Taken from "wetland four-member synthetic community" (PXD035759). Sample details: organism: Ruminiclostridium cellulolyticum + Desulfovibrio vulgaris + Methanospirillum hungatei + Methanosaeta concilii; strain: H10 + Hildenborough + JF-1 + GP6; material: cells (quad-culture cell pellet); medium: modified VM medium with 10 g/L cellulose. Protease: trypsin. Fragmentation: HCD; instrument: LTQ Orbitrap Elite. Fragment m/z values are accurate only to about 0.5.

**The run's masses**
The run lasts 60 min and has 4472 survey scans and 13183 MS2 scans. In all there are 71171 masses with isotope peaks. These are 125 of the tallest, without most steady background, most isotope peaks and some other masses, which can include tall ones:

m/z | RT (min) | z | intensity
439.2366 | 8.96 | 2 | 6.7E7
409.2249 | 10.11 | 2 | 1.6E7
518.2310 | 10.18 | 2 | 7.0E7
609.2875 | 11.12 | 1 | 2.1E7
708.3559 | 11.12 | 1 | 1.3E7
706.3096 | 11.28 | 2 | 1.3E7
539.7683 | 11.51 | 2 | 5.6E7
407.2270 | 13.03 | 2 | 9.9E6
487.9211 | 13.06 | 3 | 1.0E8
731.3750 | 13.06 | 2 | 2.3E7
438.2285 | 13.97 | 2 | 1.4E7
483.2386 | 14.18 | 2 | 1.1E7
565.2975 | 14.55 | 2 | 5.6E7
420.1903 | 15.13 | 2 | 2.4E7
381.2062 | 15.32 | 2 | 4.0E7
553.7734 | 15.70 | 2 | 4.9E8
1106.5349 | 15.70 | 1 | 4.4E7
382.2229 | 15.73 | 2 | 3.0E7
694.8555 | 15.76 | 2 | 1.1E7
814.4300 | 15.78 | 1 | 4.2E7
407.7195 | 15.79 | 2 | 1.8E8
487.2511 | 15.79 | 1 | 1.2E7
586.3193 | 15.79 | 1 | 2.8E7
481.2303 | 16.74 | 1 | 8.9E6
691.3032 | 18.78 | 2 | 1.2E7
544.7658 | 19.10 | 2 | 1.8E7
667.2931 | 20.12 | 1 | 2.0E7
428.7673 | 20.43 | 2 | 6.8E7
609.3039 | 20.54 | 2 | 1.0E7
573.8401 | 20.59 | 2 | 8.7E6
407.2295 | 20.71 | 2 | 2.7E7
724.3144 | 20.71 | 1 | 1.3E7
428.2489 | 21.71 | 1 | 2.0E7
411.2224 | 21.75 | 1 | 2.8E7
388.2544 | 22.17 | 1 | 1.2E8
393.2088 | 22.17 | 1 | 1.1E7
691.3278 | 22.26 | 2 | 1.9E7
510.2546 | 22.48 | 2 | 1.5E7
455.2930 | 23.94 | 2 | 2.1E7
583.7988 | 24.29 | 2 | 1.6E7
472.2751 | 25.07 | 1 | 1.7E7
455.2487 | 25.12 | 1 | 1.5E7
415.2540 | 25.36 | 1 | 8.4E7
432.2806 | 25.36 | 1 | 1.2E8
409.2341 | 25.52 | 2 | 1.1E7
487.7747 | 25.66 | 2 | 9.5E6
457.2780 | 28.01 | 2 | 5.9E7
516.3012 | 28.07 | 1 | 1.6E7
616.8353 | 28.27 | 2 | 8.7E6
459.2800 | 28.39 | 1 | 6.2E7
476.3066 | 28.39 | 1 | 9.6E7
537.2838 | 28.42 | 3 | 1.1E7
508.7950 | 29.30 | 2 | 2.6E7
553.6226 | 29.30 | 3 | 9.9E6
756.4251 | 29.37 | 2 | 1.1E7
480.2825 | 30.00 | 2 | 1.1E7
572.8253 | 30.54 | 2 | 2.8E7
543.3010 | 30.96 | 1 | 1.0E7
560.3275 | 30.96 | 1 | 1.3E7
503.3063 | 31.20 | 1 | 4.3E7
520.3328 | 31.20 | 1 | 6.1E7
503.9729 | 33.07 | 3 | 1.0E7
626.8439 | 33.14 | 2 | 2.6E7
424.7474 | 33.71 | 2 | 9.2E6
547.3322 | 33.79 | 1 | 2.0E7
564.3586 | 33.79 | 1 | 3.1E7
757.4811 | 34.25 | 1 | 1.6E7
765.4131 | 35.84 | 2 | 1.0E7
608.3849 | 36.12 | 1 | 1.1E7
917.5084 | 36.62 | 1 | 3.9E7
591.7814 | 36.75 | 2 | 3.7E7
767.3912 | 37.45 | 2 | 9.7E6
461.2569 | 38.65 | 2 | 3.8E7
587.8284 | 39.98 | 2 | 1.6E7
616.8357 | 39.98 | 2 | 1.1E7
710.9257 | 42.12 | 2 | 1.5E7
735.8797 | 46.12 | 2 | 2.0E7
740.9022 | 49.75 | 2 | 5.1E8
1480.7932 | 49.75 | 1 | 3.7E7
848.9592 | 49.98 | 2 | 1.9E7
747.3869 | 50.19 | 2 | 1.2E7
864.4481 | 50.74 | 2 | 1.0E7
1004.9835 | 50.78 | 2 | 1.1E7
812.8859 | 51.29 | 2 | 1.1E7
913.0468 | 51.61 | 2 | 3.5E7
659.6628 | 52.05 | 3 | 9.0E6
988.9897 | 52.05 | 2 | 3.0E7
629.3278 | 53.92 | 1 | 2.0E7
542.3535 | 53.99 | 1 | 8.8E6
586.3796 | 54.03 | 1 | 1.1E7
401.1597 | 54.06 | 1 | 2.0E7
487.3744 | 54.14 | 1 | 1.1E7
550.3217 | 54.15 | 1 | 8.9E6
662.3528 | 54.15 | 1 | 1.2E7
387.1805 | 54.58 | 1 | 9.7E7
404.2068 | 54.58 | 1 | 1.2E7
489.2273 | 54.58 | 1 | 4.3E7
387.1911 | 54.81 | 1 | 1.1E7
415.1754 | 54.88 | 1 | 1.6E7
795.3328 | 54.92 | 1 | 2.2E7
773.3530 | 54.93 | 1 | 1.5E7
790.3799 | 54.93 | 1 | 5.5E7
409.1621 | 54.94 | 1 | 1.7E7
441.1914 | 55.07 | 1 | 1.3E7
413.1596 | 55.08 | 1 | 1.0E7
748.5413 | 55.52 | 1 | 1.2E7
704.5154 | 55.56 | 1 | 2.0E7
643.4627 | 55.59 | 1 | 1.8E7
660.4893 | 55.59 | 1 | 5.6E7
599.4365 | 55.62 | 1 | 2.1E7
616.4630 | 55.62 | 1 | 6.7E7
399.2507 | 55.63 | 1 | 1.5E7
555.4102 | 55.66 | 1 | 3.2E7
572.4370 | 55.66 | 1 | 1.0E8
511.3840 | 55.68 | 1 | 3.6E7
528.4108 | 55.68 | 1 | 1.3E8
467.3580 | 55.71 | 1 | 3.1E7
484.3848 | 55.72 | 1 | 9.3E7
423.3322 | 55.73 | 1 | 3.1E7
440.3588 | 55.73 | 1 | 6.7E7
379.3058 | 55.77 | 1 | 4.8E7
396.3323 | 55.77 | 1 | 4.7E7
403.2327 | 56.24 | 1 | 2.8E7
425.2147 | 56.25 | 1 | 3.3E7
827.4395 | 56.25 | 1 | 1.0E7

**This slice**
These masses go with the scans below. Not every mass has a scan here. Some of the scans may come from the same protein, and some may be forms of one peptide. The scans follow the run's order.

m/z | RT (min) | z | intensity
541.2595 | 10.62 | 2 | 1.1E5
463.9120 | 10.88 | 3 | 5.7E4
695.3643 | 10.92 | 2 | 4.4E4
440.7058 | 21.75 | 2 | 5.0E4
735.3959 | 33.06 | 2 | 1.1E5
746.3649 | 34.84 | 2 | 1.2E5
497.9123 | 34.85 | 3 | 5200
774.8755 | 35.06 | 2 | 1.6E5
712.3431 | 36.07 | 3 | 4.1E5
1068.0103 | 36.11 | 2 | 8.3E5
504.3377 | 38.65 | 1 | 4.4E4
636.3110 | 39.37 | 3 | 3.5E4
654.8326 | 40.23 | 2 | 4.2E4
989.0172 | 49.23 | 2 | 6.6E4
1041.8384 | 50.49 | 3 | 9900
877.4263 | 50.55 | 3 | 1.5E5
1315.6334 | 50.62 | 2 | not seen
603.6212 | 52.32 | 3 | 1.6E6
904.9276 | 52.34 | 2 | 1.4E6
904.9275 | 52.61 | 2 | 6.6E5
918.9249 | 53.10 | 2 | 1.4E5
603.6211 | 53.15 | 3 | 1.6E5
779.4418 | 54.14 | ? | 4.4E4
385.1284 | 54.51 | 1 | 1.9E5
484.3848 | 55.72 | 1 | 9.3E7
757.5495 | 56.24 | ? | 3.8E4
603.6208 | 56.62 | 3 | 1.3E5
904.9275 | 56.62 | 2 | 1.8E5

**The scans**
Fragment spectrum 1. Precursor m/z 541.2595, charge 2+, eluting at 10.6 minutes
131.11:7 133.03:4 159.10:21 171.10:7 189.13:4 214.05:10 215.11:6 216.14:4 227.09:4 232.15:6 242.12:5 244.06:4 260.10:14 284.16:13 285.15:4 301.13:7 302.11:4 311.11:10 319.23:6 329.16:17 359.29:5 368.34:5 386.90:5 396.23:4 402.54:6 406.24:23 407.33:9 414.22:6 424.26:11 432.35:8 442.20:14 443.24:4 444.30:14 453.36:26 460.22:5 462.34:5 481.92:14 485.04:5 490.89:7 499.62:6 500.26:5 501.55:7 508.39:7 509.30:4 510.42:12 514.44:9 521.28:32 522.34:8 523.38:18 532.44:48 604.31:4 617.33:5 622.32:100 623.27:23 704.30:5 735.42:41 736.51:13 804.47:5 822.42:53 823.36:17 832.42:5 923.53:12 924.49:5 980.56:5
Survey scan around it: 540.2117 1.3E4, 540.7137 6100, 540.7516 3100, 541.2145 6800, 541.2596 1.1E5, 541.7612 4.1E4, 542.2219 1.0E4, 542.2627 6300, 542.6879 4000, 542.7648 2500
Matched peaks: y6 at 622.32; y8 at 822.42; p-H2O(2+) at 532.44; y7 at 735.42; y5 at 521.28; y9-H2O(2+) at 453.36; y4 at 406.24; y6 13C at 623.27; b2 at 159.10; b4-H2O at 329.16; y8 13C at 823.36; y10-H2O(2+) at 481.92; b3 at 260.10; b5-H2O at 442.20; y7 13C at 736.51; y9 at 923.53; y5 13C at 522.34; y3-H2O at 301.13; a2 at 131.11; y10(2+) at 490.89; y9(2+) at 462.34; b5 at 460.22; y8-H2O at 804.47; b3-H2O at 242.12; y7(2+) at 368.34; y9 13C at 924.49; y10 at 980.56; b9-H2O at 832.42; y6-H2O at 604.31; b5-H2O 13C at 443.24
Top candidate: TGTSLTDSSGR, very strong, 99%

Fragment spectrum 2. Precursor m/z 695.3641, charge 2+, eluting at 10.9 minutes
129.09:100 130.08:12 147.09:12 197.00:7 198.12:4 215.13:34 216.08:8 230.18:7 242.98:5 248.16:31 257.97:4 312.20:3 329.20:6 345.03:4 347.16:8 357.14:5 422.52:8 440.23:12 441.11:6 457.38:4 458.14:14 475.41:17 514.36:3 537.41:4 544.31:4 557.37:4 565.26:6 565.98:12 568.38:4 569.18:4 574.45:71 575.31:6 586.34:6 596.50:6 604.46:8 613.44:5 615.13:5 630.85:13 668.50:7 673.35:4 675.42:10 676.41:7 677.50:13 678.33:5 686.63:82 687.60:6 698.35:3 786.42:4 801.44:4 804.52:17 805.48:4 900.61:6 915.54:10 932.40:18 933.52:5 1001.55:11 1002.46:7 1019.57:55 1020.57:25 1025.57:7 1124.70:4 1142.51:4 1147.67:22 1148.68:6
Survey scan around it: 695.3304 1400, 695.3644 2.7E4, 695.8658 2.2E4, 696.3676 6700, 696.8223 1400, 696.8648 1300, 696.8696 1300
Matched peaks: y1-H2O at 129.09; p-H2O(2+) at 686.63; y10(2+) at 574.45; y9 at 1019.57; a2 at 215.13; y2 at 248.16; y9 13C at 1020.57; y10 at 1147.67; y8 at 932.40; y7 at 804.52; y4 at 475.41; y11(2+) at 630.85; b4-H2O at 440.23; y1 at 147.09; y9-H2O at 1001.55; y6 at 675.42; b8 at 915.54; y5 at 604.46; y3 at 347.16; b9-H2O at 1025.57; y2-H2O at 230.18; y10 13C at 1148.68; y8 13C at 933.52; y4-H2O at 457.38; y7 13C at 805.48; b5-H2O at 568.38; b10 at 1142.51; b10-H2O at 1124.70; b6-NH3 at 698.35
Top candidate: EIKSQEAEQVTK, very strong, 99%

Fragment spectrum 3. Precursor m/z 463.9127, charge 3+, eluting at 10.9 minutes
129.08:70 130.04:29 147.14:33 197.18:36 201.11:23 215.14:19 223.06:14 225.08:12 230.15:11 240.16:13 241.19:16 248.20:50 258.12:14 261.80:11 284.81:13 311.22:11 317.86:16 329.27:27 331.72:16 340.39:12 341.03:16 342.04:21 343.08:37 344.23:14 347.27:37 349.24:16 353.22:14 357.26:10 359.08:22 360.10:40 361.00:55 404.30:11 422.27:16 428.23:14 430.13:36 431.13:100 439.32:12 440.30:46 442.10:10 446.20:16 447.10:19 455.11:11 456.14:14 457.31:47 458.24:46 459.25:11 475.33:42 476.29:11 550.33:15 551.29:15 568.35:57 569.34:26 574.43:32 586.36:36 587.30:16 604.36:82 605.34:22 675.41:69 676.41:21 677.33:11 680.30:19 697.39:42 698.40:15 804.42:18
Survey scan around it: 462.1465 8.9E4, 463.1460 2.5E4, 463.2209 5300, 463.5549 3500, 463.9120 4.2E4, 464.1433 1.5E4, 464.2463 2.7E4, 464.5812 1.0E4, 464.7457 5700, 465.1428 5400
Same neutral mass as scan 2, in a different charge state and at about the same time. Shared peaks include that scan's y1, y2, y3, y4, y5, y6, y7 and y10(2+).
Matched peaks: y5 at 604.36; y1-H2O at 129.08; y6 at 675.41; b5-H2O at 568.35; y2 at 248.20; b4-H2O at 440.30; y4 at 475.33; y3 at 347.27; b5 at 586.36; y1 at 147.14; y10(2+) at 574.43; y3-H2O or y6-H2O(2+) at 329.27; y5 13C at 605.34; y6 13C at 676.41; a2 at 215.14; y7 at 804.42; b6-H2O(2+) at 349.24; b3-H2O at 353.22; y4 13C at 476.29
Top candidate: EIKSQEAEQVTK, very strong, 99%

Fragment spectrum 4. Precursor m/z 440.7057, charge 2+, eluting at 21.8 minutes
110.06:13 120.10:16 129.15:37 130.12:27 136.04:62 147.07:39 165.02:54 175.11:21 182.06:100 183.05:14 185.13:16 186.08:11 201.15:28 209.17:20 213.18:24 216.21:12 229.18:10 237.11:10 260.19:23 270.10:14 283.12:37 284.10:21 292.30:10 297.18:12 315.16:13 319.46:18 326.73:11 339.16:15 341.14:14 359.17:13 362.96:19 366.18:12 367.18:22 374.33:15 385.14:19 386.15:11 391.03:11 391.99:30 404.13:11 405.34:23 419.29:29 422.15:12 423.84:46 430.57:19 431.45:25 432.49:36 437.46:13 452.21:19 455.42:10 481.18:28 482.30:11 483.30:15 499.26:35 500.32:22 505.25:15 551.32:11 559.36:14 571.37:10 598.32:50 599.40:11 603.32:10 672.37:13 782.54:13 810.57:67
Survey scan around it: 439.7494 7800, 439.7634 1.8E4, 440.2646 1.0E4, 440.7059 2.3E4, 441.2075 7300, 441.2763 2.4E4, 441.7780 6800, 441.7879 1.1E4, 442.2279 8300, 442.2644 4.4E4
Matched peaks: y1 at 182.06; imm Y at 136.04; b6 at 598.32; y2 at 283.12; b5 at 499.26; b5-H2O at 481.18; b2 at 213.18; b4-H2O at 367.18; b3 at 284.10; b4 at 385.14; a2 at 185.13; b6 13C at 599.40; b5-H2O 13C at 482.30
Top candidate: DPATNVTY, very strong, 99%

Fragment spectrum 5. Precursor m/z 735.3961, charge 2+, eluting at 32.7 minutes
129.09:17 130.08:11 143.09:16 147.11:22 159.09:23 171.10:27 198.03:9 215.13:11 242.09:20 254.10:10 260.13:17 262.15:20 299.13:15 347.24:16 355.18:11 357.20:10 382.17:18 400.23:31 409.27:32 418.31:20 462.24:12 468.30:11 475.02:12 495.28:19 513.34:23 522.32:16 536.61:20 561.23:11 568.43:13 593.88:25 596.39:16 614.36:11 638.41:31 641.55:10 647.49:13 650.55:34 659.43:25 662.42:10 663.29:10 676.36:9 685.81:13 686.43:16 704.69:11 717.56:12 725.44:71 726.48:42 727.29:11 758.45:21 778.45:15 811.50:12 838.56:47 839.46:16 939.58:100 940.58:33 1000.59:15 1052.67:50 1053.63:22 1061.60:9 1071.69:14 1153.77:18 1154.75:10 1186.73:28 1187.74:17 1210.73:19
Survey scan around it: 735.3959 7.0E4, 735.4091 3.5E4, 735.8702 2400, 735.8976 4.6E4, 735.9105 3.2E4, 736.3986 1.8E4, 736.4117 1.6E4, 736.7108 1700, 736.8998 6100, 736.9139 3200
Matched peaks: y9 at 939.58; y7 at 725.44; y10 at 1052.67; y8 at 838.56; y9 13C at 940.58; b5-H2O at 400.23; y6 at 638.41; b2 at 159.09; b6-H2O at 513.34; y1 at 147.11; y10 13C at 1053.63; b3-H2O at 242.09; y4 or b5 at 418.31; y12 at 1210.73; y11 at 1153.77; b3 at 260.13; y1-H2O at 129.09; y3 at 347.24; y8 13C at 839.46; b4-H2O at 299.13; b7-H2O at 614.36; y11 13C at 1154.75
Top candidate: TGTGTLTISGYATVK, very strong, 99%

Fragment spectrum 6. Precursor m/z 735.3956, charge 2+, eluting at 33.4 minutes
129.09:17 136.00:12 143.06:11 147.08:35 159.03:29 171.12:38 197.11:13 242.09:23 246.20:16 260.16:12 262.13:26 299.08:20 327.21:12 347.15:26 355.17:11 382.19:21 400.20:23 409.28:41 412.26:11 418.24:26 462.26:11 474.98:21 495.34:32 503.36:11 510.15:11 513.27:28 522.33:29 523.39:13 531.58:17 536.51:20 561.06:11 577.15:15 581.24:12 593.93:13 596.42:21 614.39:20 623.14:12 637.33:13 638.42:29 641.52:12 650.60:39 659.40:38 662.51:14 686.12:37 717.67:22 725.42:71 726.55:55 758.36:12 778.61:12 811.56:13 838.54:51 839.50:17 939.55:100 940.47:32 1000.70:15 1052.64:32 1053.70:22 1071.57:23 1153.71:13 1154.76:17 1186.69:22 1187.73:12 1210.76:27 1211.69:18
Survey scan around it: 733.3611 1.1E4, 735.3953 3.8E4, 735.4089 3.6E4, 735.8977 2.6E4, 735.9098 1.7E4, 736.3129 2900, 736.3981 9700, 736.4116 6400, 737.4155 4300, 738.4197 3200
The same precursor as scan 5. Recurring here: that scan's y3, y6, y7, y8, y9, y10, y11 and y12.
Matched peaks: y9 at 939.55; y7 at 725.42; y8 at 838.54; y1 at 147.08; y10 at 1052.64; y9 13C at 940.47; y6 at 638.42; b2 at 159.03; b6-H2O at 513.27; y12 at 1210.76; y3 at 347.15; b5 or y4 at 418.24; b3-H2O at 242.09; b5-H2O at 400.20; y10 13C at 1053.70; b4-H2O at 299.08; b7-H2O at 614.39; y12 13C at 1211.69; y1-H2O at 129.09; y8 13C at 839.50; y2 at 246.20; y11 at 1153.71; b3 at 260.16; imm Y at 136.00; y5 at 581.24; a6 at 503.36
Top candidate: TGTGTLTISGYATVK, very strong, 99%

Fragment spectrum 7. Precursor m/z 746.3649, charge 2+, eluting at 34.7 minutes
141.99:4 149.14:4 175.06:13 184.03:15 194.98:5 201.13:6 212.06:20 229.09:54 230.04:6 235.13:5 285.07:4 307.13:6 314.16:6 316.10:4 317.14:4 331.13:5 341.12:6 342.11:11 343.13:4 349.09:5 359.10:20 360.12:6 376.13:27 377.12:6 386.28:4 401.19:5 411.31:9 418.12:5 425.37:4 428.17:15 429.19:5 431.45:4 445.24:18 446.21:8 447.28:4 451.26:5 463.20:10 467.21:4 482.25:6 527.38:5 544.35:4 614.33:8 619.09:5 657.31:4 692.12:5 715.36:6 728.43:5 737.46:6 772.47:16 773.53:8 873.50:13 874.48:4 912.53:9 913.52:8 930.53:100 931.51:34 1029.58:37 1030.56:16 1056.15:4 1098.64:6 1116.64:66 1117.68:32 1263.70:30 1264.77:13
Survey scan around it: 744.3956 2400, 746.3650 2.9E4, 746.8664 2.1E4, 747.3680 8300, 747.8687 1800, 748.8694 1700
Matched peaks: y8 at 930.53; y10 at 1116.64; b2 at 229.09; y9 at 1029.58; y8 13C at 931.51; y10 13C at 1117.68; y11 at 1263.70; b3 at 376.13; b2-NH3 at 212.06; b3-NH3 at 359.10; b4-H2O at 445.24; y9 13C at 1030.56; y6 at 772.47; y7-H2O(2+) at 428.17; y1 at 175.06; y7 at 873.50; y11 13C at 1264.77; b4 at 463.20; y8-H2O at 912.53; y4 at 614.33; y6 13C at 773.53; y5 at 715.36; b3-NH3 13C at 360.12; y10-H2O at 1098.64; a2 at 201.13; p-H2O(2+) at 737.46; b3 13C at 377.12; y3 at 451.26; b5-H2O at 544.35; y7 13C at 874.48
Top candidate: NNFSVGTGTYYIR, very strong, 99%

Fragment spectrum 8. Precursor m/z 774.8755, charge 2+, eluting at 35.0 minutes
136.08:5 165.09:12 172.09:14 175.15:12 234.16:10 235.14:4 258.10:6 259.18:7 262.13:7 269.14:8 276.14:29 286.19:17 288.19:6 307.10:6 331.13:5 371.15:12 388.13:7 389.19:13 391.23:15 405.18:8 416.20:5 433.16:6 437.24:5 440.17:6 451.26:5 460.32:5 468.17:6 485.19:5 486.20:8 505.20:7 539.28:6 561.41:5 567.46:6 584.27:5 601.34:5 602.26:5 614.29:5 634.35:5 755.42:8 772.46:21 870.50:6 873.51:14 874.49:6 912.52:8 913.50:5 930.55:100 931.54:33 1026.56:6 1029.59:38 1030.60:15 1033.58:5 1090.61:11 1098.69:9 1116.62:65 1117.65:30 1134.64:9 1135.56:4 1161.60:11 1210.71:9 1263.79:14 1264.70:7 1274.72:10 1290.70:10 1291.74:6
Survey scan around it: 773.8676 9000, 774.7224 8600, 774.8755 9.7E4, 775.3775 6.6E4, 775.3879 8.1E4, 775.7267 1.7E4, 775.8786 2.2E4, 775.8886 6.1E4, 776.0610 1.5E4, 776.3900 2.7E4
Against scan 7, this peptide measures about 57.02 Da heavier. The peaks in common include that scan's y3, y4, y6, y7, y8, y9, y10 and y11. Shifted by that mass: scan 7's b2 to 286.19 (b3 here), b3 to 433.16 (b4 here).
Matched peaks: y8 at 930.55; y10 at 1116.62; y9 at 1029.59; y8 13C at 931.54; y10 13C at 1117.65; y6 at 772.46; b3 at 286.19; y9 13C at 1030.60; b2 at 172.09; y11 at 1263.79; y7 at 873.51; y1 at 175.15; b11 or y10-H2O at 1098.69; b3-NH3 at 269.14; a4 at 405.18; y6-NH3 at 755.42; y8-H2O at 912.52; y11 13C at 1264.70; b4 at 433.16; y7 13C at 874.49; a3 at 258.10; y2 at 288.19; b6-NH3 at 602.26; imm Y at 136.08; y3 at 451.26; y7(2+) at 437.24; y4 at 614.29; b4-NH3 at 416.20; b6-H2O at 601.34
Top candidate: GNNFSVGTGTYYIR, very strong, 99%

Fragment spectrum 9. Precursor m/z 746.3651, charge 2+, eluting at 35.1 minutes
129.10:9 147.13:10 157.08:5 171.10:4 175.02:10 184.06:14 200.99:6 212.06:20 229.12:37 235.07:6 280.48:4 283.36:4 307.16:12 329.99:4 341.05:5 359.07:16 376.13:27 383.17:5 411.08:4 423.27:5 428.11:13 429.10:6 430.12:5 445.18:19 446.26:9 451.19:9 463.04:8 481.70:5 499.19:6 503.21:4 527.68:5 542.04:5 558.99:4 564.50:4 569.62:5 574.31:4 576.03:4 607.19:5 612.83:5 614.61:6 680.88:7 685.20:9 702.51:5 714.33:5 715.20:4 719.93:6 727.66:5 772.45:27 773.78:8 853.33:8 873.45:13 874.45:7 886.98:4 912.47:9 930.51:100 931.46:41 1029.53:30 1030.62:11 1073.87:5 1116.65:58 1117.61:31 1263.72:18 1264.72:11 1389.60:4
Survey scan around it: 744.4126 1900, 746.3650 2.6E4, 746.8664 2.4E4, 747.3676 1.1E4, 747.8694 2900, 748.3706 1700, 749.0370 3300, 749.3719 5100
The same precursor as scan 7 and at about the same time. The peaks in common include scan 7's y1, y3, y6, y7, y8, y9, y10 and y11.
Matched peaks: y8 at 930.51; y10 at 1116.65; y8 13C at 931.46; b2 at 229.12; y10 13C at 1117.61; y9 at 1029.53; y6 at 772.45; b3 at 376.13; b2-NH3 at 212.06; b4-H2O at 445.18; y11 at 1263.72; b3-NH3 at 359.07; y7 at 873.45; y11 13C at 1264.72; y9 13C at 1030.62; y1 at 175.02; y8-H2O at 912.47; y3 at 451.19; b4 at 463.04; y7 13C at 874.45; a2 at 200.99; y1-H2O at 157.08; y10(2+) at 558.99
Top candidate: NNFSVGTGTYYIR, very strong, 99%

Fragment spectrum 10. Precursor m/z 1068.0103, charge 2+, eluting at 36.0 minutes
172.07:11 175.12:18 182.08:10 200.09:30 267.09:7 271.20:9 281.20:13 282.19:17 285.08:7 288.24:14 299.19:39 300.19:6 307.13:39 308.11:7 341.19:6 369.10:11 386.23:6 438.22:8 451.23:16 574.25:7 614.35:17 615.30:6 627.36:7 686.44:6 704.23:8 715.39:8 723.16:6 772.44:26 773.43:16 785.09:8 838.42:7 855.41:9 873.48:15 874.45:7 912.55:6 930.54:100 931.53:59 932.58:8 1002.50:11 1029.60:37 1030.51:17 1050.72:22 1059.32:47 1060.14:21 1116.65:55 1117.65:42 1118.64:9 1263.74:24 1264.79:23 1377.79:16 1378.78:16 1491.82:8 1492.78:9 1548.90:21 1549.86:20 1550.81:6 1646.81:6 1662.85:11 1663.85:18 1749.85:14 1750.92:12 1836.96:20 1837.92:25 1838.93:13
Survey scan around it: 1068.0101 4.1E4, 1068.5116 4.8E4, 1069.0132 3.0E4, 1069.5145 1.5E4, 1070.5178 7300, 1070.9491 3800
Compared with scan 8, the neutral mass is about 586.27 Da heavier. Shared peaks include that scan's y3, y4, y6, y7, y8, y9, y10 and y11.
Matched peaks: y8 at 930.54; y8 13C at 931.53; y10 at 1116.65; p-H2O(2+) at 1059.32; y10 13C at 1117.65; b3 at 299.19; y9 at 1029.60; b2 at 200.09; y6 at 772.44; y17 13C at 1837.92; y11 at 1263.74; y11 13C at 1264.79; y14 at 1548.90; y17 at 1836.96; y14 13C at 1549.86; y1 at 175.12; y4 at 614.35; b3-NH3 at 282.19; y9 13C at 1030.51; y12 13C at 1378.78; y12 at 1377.79; y3 at 451.23; y6 13C at 773.43; y7 at 873.48; y2 at 288.24; y16 at 1749.85; b3-H2O at 281.20; y16 13C at 1750.92; a2 at 172.07; b10-NH3 at 1002.50; y15 at 1662.85; b4-NH3 at 369.10; b2-H2O at 182.08; a3 or y2-NH3 at 271.20; b9-NH3 at 855.41; y5 at 715.39; y13 at 1491.82; y7 13C at 874.45; b7-NH3 at 627.36; y4 13C at 615.30; y8-H2O at 912.55; b4 at 386.23
Top candidate: QAVSSNGNNFSVGTGTYYIR, very strong, 99%

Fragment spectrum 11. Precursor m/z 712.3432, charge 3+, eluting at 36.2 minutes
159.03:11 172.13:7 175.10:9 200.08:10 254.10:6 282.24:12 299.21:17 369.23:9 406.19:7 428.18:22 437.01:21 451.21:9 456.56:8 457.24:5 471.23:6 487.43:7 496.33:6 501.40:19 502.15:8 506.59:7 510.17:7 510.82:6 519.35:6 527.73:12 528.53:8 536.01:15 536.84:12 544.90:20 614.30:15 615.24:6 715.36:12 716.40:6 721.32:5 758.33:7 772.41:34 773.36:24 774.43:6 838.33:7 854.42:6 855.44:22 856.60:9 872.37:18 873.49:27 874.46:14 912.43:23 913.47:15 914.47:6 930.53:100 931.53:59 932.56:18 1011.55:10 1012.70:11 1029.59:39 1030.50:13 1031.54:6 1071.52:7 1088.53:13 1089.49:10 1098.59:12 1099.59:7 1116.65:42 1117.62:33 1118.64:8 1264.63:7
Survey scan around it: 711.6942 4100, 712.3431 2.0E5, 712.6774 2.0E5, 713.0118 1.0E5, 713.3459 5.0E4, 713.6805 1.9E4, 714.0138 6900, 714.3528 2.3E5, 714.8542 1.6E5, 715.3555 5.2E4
Same neutral mass as scan 10, in a different charge state and at about the same time. The peaks in common include scan 10's y3, y4, y5, y6, y7, y8, y9 and y10.
Matched peaks: y8 at 930.53; y8 13C at 931.53; y10 at 1116.65; y9 at 1029.59; y6 at 772.41; y10 13C at 1117.62; y7 at 873.49; y8-H2O at 912.43; b9-NH3 or y7-H2O at 855.44; b11-H2O(2+) at 544.90; b10-H2O(2+) at 501.40; b9 at 872.37; b3 at 299.21; y4 at 614.30; y7 13C at 874.46; y9 13C at 1030.50; b11-H2O at 1088.53; y10-H2O at 1098.59; y5 at 715.36; b3-NH3 at 282.24; y9-H2O at 1011.55; b11-H2O 13C at 1089.49; b2 at 200.08; y1 at 175.10; b4-NH3 at 369.23; y3 at 451.21; a2 at 172.13; b10(2+) at 510.17; b8 at 758.33; y4 13C at 615.24; y5 13C at 716.40; b9-H2O at 854.42
Top candidate: QAVSSNGNNFSVGTGTYYIR, very strong, 99%

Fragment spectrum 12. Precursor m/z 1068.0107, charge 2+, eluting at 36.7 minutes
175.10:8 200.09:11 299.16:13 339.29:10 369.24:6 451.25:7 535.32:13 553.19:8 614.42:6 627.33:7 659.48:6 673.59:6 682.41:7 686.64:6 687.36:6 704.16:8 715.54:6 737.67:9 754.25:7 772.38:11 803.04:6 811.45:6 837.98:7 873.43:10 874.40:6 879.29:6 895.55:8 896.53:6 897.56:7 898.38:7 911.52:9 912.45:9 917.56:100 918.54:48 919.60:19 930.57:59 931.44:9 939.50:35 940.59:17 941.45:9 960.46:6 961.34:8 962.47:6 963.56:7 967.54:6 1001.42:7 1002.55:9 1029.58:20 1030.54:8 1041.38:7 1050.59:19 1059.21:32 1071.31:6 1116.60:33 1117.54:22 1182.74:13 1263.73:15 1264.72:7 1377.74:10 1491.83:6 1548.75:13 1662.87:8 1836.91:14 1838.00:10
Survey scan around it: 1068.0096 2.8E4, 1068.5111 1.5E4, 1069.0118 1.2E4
Same precursor as scan 10. Shared peaks include scan 10's y9, y10, y11, y12, y13, y14, y15 and y17.
Matched peaks: y8 at 930.57; y10 at 1116.60; p-H2O(2+) at 1059.21; y10 13C at 1117.54; y9 at 1029.58; y11 at 1263.73; y17 at 1836.91; y14 at 1548.75; b3 at 299.16; b2 at 200.09; y6 at 772.38; y12 at 1377.74; y17 13C at 1838.00; y7 at 873.43; y8 13C at 931.44; b10-NH3 at 1002.55; y13-H2O(2+) at 737.67; y15 at 1662.87; y1 at 175.10; y9 13C at 1030.54; y11 13C at 1264.72; b7-NH3 at 627.33; y3 at 451.25; b10-H2O at 1001.42; y13 at 1491.83; y5 at 715.54; y7 13C at 874.40; y4 at 614.42; b4-NH3 at 369.24
Top candidate: QAVSSNGNNFSVGTGTYYIR, very strong, 99%

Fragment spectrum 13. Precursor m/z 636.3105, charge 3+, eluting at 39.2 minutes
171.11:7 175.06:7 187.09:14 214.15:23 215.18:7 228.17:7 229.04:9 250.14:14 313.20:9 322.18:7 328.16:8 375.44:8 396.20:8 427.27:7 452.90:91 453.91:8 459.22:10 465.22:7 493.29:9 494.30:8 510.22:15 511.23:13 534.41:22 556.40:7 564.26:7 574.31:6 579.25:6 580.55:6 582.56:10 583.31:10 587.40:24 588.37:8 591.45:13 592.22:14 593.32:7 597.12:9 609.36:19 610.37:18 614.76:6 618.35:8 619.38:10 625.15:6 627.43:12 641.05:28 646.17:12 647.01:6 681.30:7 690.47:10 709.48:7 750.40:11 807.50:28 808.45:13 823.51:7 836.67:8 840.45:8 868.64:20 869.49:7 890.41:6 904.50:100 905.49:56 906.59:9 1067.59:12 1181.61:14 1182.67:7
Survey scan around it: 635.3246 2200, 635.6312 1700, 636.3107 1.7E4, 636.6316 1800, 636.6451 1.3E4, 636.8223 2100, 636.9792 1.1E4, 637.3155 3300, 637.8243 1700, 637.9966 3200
Matched peaks: y8 at 904.50; y8(2+) at 452.90; y8 13C at 905.49; y7 at 807.50; y11(2+) at 641.05; y5 at 587.40; y9(2+) at 534.41; b6-H2O at 609.36; b5-H2O at 510.22; y10 at 1181.61; b2 at 187.09; y7 13C at 808.45; y10(2+) at 591.45; y9 at 1067.59; b6 at 627.43; y6 at 750.40; y12(2+) at 690.47; y3 at 459.22; y5 13C at 588.37; b8 at 840.45; b4-H2O at 396.20; y1 at 175.06; b8-NH3 at 823.51; b7-NH3 at 709.48; y10 13C at 1182.67; y2 at 322.18; b11(2+) at 579.25
Top candidate: EGLNNVVNYPGYGAHFR, very strong, 99%

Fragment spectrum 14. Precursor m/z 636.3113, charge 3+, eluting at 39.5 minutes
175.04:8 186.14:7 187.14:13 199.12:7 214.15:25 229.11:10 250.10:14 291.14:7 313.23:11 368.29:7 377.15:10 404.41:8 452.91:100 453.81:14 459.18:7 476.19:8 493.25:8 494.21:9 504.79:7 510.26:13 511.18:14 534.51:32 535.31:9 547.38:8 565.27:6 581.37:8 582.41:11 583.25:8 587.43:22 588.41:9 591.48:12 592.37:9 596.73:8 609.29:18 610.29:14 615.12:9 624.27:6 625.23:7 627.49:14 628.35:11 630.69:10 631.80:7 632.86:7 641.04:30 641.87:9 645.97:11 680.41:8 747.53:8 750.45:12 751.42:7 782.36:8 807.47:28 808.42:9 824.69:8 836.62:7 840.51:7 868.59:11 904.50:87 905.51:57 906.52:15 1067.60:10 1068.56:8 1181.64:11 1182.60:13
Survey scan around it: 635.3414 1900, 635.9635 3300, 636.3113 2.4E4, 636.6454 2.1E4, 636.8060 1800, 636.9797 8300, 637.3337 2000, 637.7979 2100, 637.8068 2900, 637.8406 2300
The same precursor as scan 13 and at about the same time. Recurring here: scan 13's y7, y8, y8(2+), y9, y9(2+), y10, y10(2+) and y11(2+).
Matched peaks: y8(2+) at 452.91; y8 at 904.50; y8 13C at 905.51; y9(2+) at 534.51; y11(2+) at 641.04; y7 at 807.47; y5 at 587.43; b6-H2O at 609.29; b6 at 627.49; b5-H2O at 510.26; b2 at 187.14; y10(2+) at 591.48; y6 at 750.45; y10 at 1181.64; y9 at 1067.60; p-H2O(3+) at 630.69; y5 13C at 588.41; y7 13C at 808.42; y13(2+) at 747.53; y7(2+) at 404.41; y9 13C at 1068.56; b13-H2O(2+) at 680.41; b8 at 840.51; y3 at 459.18; y6 13C at 751.42
Top candidate: EGLNNVVNYPGYGAHFR, very strong, 99%

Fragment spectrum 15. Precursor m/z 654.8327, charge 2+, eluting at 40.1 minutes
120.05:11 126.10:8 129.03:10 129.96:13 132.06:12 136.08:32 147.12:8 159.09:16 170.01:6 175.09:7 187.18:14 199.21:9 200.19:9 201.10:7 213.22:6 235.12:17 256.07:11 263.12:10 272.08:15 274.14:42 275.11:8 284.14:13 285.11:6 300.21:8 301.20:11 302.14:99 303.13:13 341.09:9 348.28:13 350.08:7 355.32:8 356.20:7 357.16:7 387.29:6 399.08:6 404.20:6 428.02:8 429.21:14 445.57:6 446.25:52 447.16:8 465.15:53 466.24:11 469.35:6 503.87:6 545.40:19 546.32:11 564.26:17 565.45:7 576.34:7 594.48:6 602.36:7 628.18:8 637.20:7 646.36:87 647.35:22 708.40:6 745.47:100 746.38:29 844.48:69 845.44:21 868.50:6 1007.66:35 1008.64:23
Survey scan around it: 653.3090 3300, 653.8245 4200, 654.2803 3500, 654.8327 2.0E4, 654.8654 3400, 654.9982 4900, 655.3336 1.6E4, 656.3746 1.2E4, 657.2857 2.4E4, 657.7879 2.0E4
Matched peaks: y7 at 745.47; b2 at 302.14; y6 at 646.36; y8 at 844.48; b3 at 465.15; y4 at 446.25; a2 at 274.14; y9 at 1007.66; imm Y at 136.08; y9 13C at 1008.64; y6 13C at 647.35; y5 at 545.40; b4 at 564.26; imm W at 159.09; y4-NH3 at 429.21; b2-H2O at 284.14; b3 13C at 466.24; y1 at 175.09; b4 13C at 565.45
Top candidate: DWYVVTVPSSR, very strong, 99%

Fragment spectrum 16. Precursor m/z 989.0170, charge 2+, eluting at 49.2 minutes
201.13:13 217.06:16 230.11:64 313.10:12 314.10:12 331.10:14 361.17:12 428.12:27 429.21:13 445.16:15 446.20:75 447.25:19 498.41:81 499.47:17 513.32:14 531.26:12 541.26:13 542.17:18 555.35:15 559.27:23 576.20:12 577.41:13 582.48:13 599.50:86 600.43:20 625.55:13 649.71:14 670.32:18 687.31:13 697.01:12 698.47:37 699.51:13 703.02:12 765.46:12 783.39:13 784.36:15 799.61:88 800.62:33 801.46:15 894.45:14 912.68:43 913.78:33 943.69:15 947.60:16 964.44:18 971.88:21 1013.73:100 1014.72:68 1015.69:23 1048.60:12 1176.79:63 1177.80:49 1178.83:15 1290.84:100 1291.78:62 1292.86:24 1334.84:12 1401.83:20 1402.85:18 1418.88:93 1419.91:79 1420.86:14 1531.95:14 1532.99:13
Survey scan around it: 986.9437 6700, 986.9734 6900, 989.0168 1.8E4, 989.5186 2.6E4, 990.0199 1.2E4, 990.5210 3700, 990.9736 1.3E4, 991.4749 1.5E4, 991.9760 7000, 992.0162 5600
Matched peaks: y9 at 1013.73; y11 at 1290.84; y12 at 1418.88; y7 at 799.61; y5 at 599.50; y4 at 498.41; y12 13C at 1419.91; b4 at 446.20; y9 13C at 1014.72; b2 at 230.11; y10 at 1176.79; y11 13C at 1291.78; y10 13C at 1177.80; y8 at 912.68; y6 at 698.47; y7 13C at 800.62; b5 at 559.27; y5 13C at 600.43; y12-NH3 at 1401.83; b4 13C at 447.25; b6-NH3 at 670.32; y12-NH3 13C at 1402.85; b8 at 964.44; y4 13C at 499.47; b7-NH3 at 784.36; b7 at 801.46; b3 at 331.10; y13 at 1531.95; b6 at 687.31; b7-H2O at 783.39; y6 13C at 699.51; y5-NH3 at 582.48; y13 13C at 1532.99; b5-H2O at 541.26; a5 at 531.26; b3-H2O at 313.10; b9-NH3 at 1048.60
Top candidate: NDTDIQNYTLTVTPILR, very strong, 99%

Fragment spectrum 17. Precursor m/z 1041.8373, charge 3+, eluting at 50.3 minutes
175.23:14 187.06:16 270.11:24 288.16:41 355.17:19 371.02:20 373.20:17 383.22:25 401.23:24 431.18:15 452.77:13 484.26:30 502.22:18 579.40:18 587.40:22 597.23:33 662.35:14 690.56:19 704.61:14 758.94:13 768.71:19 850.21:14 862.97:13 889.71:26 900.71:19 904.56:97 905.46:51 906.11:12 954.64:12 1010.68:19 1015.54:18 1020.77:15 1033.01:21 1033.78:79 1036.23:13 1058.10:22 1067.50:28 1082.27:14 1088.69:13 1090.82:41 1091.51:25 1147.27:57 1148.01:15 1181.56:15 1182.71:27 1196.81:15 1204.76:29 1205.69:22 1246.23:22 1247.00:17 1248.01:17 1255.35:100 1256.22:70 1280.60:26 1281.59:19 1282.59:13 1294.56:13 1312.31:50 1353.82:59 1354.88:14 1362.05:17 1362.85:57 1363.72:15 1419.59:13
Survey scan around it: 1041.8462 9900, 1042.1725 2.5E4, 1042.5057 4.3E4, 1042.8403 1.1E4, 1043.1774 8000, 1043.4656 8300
Relative to scan 14, the neutral mass is about 1216.58 Da heavier. Shared peaks include that scan's y8, y8(2+), y9 and y10.
Matched peaks: y23(2+) at 1255.35; y8 at 904.56; y21(2+) at 1147.27; y8 13C at 905.46; b3 at 288.16; y20(2+) at 1090.82; b5-H2O at 484.26; y22(2+) at 1204.76; y9 at 1067.50; y16(2+) at 889.71; y11 at 1280.60; b4-H2O at 383.22; b3-H2O at 270.11; b4 at 401.23; y23-H2O(2+) at 1246.23; y5 or a6 at 587.40; y19(2+) at 1033.01; y11 13C at 1281.59; y12(2+) at 690.56; b5 at 502.22; y25(2+) at 1362.05; a4 at 373.20; b2 at 187.06; y10 at 1181.56; y1 at 175.23; y8(2+) at 452.77; p-H2O(3+) at 1036.23; b15(2+) at 758.94
Top candidate: ADTITITDLN[+0.9840]GTEGLNNVVNYPGYGAHFR, weak, 60%; alternatively ADTITITDLNGTEGLNN[+0.9840]VVNYPGYGAHFR, very weak, 15%; alternatively ADTITITDLNGTEGLN[+0.9840]NVVNYPGYGAHFR, very weak, 10%; alternatively ADTITITDLNGTEGLNNVVN[+0.9840]YPGYGAHFR, very weak, 5%
These differ only in where the modification sits.

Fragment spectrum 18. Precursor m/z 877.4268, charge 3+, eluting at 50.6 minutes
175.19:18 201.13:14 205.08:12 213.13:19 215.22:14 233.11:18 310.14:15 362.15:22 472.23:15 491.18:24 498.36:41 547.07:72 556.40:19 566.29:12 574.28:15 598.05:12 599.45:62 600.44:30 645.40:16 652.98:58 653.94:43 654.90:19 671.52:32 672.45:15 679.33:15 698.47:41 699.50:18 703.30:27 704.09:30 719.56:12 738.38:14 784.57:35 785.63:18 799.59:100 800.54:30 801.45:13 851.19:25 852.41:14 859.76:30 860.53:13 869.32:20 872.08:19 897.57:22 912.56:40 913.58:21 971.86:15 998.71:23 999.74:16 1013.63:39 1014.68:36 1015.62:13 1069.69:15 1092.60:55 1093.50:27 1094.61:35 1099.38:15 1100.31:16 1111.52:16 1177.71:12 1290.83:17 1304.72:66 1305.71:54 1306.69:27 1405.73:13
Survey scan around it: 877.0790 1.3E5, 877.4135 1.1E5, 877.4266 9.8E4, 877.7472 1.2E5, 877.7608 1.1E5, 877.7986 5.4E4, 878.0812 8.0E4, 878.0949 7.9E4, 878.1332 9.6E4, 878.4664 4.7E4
Relative to scan 16, the neutral mass is about 653.24 Da heavier. Recurring here: scan 16's y4, y5, y6, y7, y8, y9 and y11. Moved by the same mass: scan 16's b4 to 1099.38 (b9 here).
Matched peaks: y7 at 799.59; y5 at 599.45; y6 at 698.47; y4 at 498.36; y8 at 912.56; y9 at 1013.63; y7 13C at 800.54; y5 13C at 600.44; b14(2+) at 859.76; b4 at 491.18; b3 at 362.15; y8 13C at 913.58; y6 13C at 699.50; y1 at 175.19; b2 at 233.11; y11 at 1290.83; b9 at 1099.38; y3(2+) at 201.13; a2 at 205.08
Top candidate: TMEEYNDTDIQNYTLTVTPILR, very strong, 99%

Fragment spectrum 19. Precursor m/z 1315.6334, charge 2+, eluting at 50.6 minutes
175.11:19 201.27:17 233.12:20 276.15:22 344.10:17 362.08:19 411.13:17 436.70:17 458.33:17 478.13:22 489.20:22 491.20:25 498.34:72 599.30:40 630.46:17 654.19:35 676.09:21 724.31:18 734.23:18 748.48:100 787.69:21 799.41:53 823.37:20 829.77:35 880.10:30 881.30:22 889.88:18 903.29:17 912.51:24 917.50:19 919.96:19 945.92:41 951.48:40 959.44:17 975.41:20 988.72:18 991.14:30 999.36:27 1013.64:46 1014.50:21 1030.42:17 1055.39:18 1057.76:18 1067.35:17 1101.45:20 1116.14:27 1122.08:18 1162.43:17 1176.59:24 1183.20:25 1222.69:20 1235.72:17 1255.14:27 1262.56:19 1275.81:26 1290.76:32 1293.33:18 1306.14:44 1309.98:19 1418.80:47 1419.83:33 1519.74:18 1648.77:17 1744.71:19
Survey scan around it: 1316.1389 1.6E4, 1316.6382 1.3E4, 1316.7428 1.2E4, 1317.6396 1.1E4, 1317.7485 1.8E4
The same neutral mass as scan 18, in a different charge state and at about the same time. Recurring here: that scan's b4, y1, y4, y5, y7, y8, y9 and y11.
Matched peaks: y4 at 498.34; y7 at 799.41; y12 at 1418.80; y9 at 1013.64; p-H2O(2+) at 1306.14; y5 at 599.30; b5 at 654.19; y12 13C at 1419.83; y11 at 1290.76; b4 at 491.20; y10 at 1176.59; y8 at 912.51; y9 13C at 1014.50; b2 at 233.12; b3 at 362.08; y1 at 175.11; b3-H2O at 344.10
Top candidate: TMEEYNDTDIQNYTLTVTPILR, very strong, 99%

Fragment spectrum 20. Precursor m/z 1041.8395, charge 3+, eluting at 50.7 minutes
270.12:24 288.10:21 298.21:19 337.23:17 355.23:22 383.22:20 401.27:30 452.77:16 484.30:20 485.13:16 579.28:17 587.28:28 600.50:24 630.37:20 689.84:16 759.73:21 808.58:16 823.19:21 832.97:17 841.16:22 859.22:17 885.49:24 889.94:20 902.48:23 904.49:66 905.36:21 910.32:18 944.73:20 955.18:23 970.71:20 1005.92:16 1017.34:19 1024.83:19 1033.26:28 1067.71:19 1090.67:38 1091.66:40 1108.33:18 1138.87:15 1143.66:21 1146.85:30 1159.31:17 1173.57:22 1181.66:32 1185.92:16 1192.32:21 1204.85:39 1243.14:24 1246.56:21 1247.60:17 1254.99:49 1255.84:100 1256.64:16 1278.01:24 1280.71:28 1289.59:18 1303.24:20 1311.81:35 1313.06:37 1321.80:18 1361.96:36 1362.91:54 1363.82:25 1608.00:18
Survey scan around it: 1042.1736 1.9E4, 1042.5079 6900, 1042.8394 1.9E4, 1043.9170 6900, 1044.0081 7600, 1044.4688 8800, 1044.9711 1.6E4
Compared with scan 14, the neutral mass is about 1216.58 Da heavier. The peaks in common include scan 14's y5, y8, y8(2+) and y10.
Matched peaks: y8 at 904.49; y23(2+) at 1254.99; y22(2+) at 1204.85; y20(2+) at 1090.67; y25(2+) at 1361.96; y24(2+) at 1311.81; y10 at 1181.66; b4 at 401.27; y5 at 587.28; y19(2+) at 1033.26; y11 at 1280.71; b3-H2O at 270.12; b3 at 288.10; y8 13C at 905.36; y16(2+) at 889.94; b4-H2O at 383.22; b5-H2O at 484.30; b22(2+) at 1159.31; y8(2+) at 452.77
Top candidate: ADTITITDLN[+0.9840]GTEGLNNVVNYPGYGAHFR, weak, 60%; alternatively ADTITITDLNGTEGLN[+0.9840]NVVNYPGYGAHFR, very weak, 15%; alternatively ADTITITDLNGTEGLNN[+0.9840]VVNYPGYGAHFR, very weak, 15%
These differ only in where the modification sits.

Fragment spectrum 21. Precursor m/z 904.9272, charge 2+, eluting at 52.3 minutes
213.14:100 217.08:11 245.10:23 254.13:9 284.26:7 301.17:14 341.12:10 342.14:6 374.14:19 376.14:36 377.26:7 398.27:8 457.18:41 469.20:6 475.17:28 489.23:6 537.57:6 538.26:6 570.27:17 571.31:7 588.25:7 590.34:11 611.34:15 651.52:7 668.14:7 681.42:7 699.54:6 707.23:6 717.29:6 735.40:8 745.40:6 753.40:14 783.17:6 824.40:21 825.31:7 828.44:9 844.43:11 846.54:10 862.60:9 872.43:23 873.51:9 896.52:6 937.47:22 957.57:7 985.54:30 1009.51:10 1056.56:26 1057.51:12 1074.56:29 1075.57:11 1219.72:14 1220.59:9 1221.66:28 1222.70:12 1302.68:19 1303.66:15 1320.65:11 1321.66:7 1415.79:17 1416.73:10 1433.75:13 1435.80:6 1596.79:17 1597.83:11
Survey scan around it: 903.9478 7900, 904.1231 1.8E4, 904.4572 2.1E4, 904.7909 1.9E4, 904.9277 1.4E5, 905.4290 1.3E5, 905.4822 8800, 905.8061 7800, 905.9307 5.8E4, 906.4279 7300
Matched peaks: y2 at 213.14; b4-H2O at 457.18; y3 at 376.14; b8 at 985.54; y9 at 1074.56; y10 at 1221.66; b4 at 475.17; b9 at 1056.56; b7 at 872.43; b2 at 245.10; y8 at 937.47; y7 at 824.40; b3 at 374.14; b11-H2O at 1302.68; b13 at 1596.79; b12-H2O at 1415.79; b5-H2O at 570.27; y10(2+) at 611.34; b11-H2O 13C at 1303.66; b10 at 1219.72; y6 at 753.40; b12 at 1433.75; y10 13C at 1222.70; b9 13C at 1057.51; a7 at 844.43; b13 13C at 1597.83; a2 at 217.08; y9 13C at 1075.57; b11 at 1320.65; y5 at 590.34; b12-H2O 13C at 1416.73; b10 13C at 1220.59; b7 13C at 873.51; b6 at 735.40; y7 13C at 825.31; y11(2+) at 668.14; y3 13C at 377.26; b11 13C at 1321.66; a8 at 957.57; b5 at 588.25; a6 at 707.23; y9(2+) at 538.26; y8(2+) at 469.20; y13(2+) at 783.17; y12 at 1435.80; y4 at 489.23; b6-H2O at 717.29
Top candidate: DEETIFHLAYTIYHG, very strong, 99%

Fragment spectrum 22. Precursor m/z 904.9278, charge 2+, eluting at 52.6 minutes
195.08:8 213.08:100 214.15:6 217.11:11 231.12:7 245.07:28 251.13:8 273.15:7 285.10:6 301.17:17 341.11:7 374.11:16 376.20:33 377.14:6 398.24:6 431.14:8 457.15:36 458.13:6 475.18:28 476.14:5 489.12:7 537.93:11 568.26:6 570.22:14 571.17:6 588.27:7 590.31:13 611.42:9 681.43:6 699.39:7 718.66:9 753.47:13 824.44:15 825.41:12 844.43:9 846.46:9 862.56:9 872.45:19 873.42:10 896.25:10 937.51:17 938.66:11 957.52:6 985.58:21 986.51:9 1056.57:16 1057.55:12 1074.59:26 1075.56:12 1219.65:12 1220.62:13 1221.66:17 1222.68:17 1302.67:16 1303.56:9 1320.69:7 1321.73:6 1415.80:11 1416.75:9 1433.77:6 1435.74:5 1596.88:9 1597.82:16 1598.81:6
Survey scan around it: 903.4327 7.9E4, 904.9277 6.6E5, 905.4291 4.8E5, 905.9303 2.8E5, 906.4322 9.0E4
Same precursor as scan 21 and at about the same time. Shared peaks include that scan's y6, y7, y8, y9, y9(2+), y10, y10(2+) and y12.
Matched peaks: y2 at 213.08; b4-H2O at 457.15; y3 at 376.20; b2 at 245.07; b4 at 475.18; y9 at 1074.59; b8 at 985.58; b7 at 872.45; y8 at 937.51; y10 at 1221.66; b11-H2O at 1302.67; b3 at 374.11; b9 at 1056.57; y7 at 824.44; b5-H2O at 570.22; y6 at 753.47; y5 at 590.31; y9 13C at 1075.56; b9 13C at 1057.55; b10 at 1219.65; b12-H2O at 1415.80; y9(2+) at 537.93; a2 at 217.11; y8 13C at 938.66; p-H2O(2+) at 896.25; b7 13C at 873.42; b13 at 1596.88; a7 at 844.43; y12(2+) at 718.66; y10(2+) at 611.42; b12-H2O 13C at 1416.75; b11-H2O 13C at 1303.56; b8 13C at 986.51; y2-H2O at 195.08; b11 at 1320.69; b5 at 588.27; b12 at 1433.77; b4-H2O 13C at 458.13; y3 13C at 377.14; a8 at 957.52; b5-H2O 13C at 571.17; b11 13C at 1321.73; y12 at 1435.74; b4 13C at 476.14
Top candidate: DEETIFHLAYTIYHG, very strong, 99%

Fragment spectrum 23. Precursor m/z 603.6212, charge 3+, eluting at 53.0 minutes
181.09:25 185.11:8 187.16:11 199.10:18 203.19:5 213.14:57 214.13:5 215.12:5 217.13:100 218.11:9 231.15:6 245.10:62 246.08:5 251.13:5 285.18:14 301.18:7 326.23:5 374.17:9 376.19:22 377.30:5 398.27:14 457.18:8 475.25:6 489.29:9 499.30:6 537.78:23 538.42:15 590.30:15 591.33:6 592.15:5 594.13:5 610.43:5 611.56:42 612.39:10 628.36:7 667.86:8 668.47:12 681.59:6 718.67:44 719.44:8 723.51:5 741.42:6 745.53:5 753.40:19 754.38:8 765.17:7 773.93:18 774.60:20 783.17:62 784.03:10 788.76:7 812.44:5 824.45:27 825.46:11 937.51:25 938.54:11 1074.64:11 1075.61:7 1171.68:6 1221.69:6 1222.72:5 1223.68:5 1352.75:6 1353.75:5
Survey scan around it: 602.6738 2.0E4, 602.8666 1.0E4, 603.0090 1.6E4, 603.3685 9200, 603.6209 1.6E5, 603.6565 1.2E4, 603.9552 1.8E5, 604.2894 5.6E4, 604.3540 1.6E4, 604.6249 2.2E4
The same neutral mass as scan 22, in a different charge state and at about the same time. Shared peaks include scan 22's y6, y7, y8, y9, y9(2+), y10, y10(2+) and y12(2+).
Matched peaks: a2 at 217.13; b2 at 245.10; y13(2+) at 783.17; y2 at 213.14; y12(2+) at 718.67; y10(2+) at 611.56; y7 at 824.45; y8 at 937.51; y9(2+) at 537.78; y3 at 376.19; y6 at 753.40; y13-H2O(2+) at 773.93; y5 at 590.30; y7 13C at 825.46; y9 at 1074.64; y8 13C at 938.54; b3 at 374.17; y4 at 489.29; b4-H2O at 457.18; y11(2+) at 667.86; y6 13C at 754.38; y9 13C at 1075.61; y5 13C at 591.33; y10 at 1221.69; b4 at 475.25; b10(2+) at 610.43; y10 13C at 1222.72
Top candidate: DEETIFHLAYTIYHG, very strong, 99%

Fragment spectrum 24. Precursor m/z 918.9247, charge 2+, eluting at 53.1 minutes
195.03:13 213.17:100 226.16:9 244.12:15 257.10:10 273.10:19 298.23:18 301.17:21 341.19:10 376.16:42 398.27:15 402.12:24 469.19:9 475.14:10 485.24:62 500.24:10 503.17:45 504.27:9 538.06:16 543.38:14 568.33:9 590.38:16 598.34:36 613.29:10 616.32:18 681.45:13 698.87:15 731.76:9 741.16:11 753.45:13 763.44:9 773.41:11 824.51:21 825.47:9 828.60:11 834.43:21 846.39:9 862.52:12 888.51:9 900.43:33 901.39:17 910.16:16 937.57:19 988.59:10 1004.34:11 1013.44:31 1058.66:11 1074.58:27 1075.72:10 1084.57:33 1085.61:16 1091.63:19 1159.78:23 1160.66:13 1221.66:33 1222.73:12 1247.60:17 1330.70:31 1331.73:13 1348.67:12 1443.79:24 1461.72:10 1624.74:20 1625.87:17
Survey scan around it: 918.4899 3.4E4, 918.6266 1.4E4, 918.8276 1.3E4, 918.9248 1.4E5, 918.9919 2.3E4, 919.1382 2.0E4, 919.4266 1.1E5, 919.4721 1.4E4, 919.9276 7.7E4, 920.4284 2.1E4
Compared with scan 23, this peptide measures about 27.99 Da heavier. Recurring here: that scan's y3, y5, y6, y7, y8, y9, y9(2+) and y10. Shifted by that mass: that scan's b2 to 273.10, b3 to 402.12, b4 to 503.17.
Matched peaks: y2 at 213.17; b4-H2O at 485.24; b4 at 503.17; y3 at 376.16; b5-H2O at 598.34; b7 at 900.43; b9 at 1084.57; y10 at 1221.66; b11-H2O at 1330.70; b8 at 1013.44; y9 at 1074.58; b3 at 402.12; b12-H2O at 1443.79; y7 at 824.51; b13 at 1624.74; y8 at 937.57; b2 at 273.10; b5 at 616.32; b10 at 1247.60; b7 13C at 901.39; b13 13C at 1625.87; y5 at 590.38; b9 13C at 1085.61; y9(2+) at 538.06; p-H2O(2+) at 910.16; b11-H2O 13C at 1331.73; y6 at 753.45; b11 at 1348.67; y10 13C at 1222.73; a4 at 475.14; y9 13C at 1075.72; b12 at 1461.72; b4 13C at 504.27; y8(2+) at 469.19; b6 at 763.44; y7 13C at 825.47
Top candidate: [+27.9949]-DEETIFHLAYTIYHG, strong, 90%

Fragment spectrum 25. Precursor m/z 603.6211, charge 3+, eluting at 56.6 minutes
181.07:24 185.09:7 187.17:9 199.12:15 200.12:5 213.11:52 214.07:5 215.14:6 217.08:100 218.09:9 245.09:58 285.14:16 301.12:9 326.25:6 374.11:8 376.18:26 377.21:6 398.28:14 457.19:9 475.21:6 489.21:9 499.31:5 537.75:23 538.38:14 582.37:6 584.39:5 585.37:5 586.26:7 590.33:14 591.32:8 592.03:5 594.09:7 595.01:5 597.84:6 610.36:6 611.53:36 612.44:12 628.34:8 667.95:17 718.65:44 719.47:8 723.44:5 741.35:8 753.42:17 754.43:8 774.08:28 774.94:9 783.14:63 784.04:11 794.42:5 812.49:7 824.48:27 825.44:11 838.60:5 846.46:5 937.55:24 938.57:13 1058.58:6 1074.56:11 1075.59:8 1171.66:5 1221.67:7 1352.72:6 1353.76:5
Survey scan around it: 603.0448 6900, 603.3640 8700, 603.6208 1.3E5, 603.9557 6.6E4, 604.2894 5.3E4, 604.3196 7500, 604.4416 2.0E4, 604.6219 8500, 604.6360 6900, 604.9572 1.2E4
The same precursor as scan 23, but 4 min later. Recurring here: that scan's y8, y9, y9(2+), y10, y10(2+), y11(2+), y12(2+) and y13(2+).
Matched peaks: a2 at 217.08; y13(2+) at 783.14; b2 at 245.09; y2 at 213.11; y12(2+) at 718.65; y10(2+) at 611.53; y13-H2O(2+) at 774.08; y7 at 824.48; y3 at 376.18; y8 at 937.55; y9(2+) at 537.75; y6 at 753.42; y11(2+) at 667.95; y5 at 590.33; y8 13C at 938.57; y9 at 1074.56; y7 13C at 825.44; y4 at 489.21; b4-H2O at 457.19; b3 at 374.11; y6 13C at 754.43; y9 13C at 1075.59; y10 at 1221.67; b10(2+) at 610.36; p-H2O(3+) at 597.84; b4 at 475.21; y14-H2O(2+) at 838.60
Top candidate: DEETIFHLAYTIYHG, very strong, 99%

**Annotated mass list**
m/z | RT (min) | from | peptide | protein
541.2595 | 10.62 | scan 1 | TGTSLTDSSGR | Peptidase domain protein (B8I6R9)
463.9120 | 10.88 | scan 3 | EIKSQEAEQVTK | Peptidase domain protein (B8I6R9)
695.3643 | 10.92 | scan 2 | EIKSQEAEQVTK | Peptidase domain protein (B8I6R9)
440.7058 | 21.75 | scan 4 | DPATNVTY | Peptidase domain protein (B8I6R9)
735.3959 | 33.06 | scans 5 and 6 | TGTGTLTISGYATVK | Peptidase domain protein (B8I6R9)
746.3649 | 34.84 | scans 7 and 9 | NNFSVGTGTYYIR | Peptidase domain protein (B8I6R9)
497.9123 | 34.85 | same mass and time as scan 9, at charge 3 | NNFSVGTGTYYIR | Peptidase domain protein (B8I6R9)
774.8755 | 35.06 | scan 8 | GNNFSVGTGTYYIR | Peptidase domain protein (B8I6R9)
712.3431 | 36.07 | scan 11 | QAVSSNGNNFSVGTGTYYIR | Peptidase domain protein (B8I6R9)
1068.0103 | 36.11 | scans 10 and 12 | QAVSSNGNNFSVGTGTYYIR | Peptidase domain protein (B8I6R9)
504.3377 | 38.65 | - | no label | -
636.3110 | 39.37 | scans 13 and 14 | EGLNNVVNYPGYGAHFR | Peptidase domain protein (B8I6R9)
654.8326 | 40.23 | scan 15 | DWYVVTVPSSR | Peptidase domain protein (B8I6R9)
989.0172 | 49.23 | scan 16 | NDTDIQNYTLTVTPILR | Peptidase domain protein (B8I6R9)
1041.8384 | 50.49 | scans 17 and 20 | ADTITITDLN[+0.9840]GTEGLNNVVNYPGYGAHFR (site uncertain) | Peptidase domain protein (B8I6R9)
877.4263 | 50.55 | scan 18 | TMEEYNDTDIQNYTLTVTPILR | Peptidase domain protein (B8I6R9)
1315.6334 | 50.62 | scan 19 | TMEEYNDTDIQNYTLTVTPILR | Peptidase domain protein (B8I6R9)
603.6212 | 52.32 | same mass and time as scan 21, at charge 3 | DEETIFHLAYTIYHG | Peptidase domain protein (B8I6R9)
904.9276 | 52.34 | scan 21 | DEETIFHLAYTIYHG | Peptidase domain protein (B8I6R9)
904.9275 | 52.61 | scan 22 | DEETIFHLAYTIYHG | Peptidase domain protein (B8I6R9)
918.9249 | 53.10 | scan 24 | [+27.9949]-DEETIFHLAYTIYHG | Peptidase domain protein (B8I6R9)
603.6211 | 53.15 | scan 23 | DEETIFHLAYTIYHG | Peptidase domain protein (B8I6R9)
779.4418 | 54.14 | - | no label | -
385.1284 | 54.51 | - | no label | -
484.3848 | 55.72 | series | probably an ethoxylated polymer, in a series with steps of C2H4O | -
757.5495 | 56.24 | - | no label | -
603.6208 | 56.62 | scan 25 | DEETIFHLAYTIYHG | Peptidase domain protein (B8I6R9)
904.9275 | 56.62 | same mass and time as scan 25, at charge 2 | DEETIFHLAYTIYHG | Peptidase domain protein (B8I6R9)

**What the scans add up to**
- Scans 1, 2, 3, 4, 5, 6, 7, 8, 9, 10, 11, 12, 13, 14, 15, 16, 17, 18, 19, 20, 21, 22, 23, 24 and 25: 13 peptides of Peptidase domain protein (Ccel_2583, B8I6R9). These scans cover residues 46-57, 254-264, 297-316, 322-395, 423-433 and 475-489 of its 489 residues.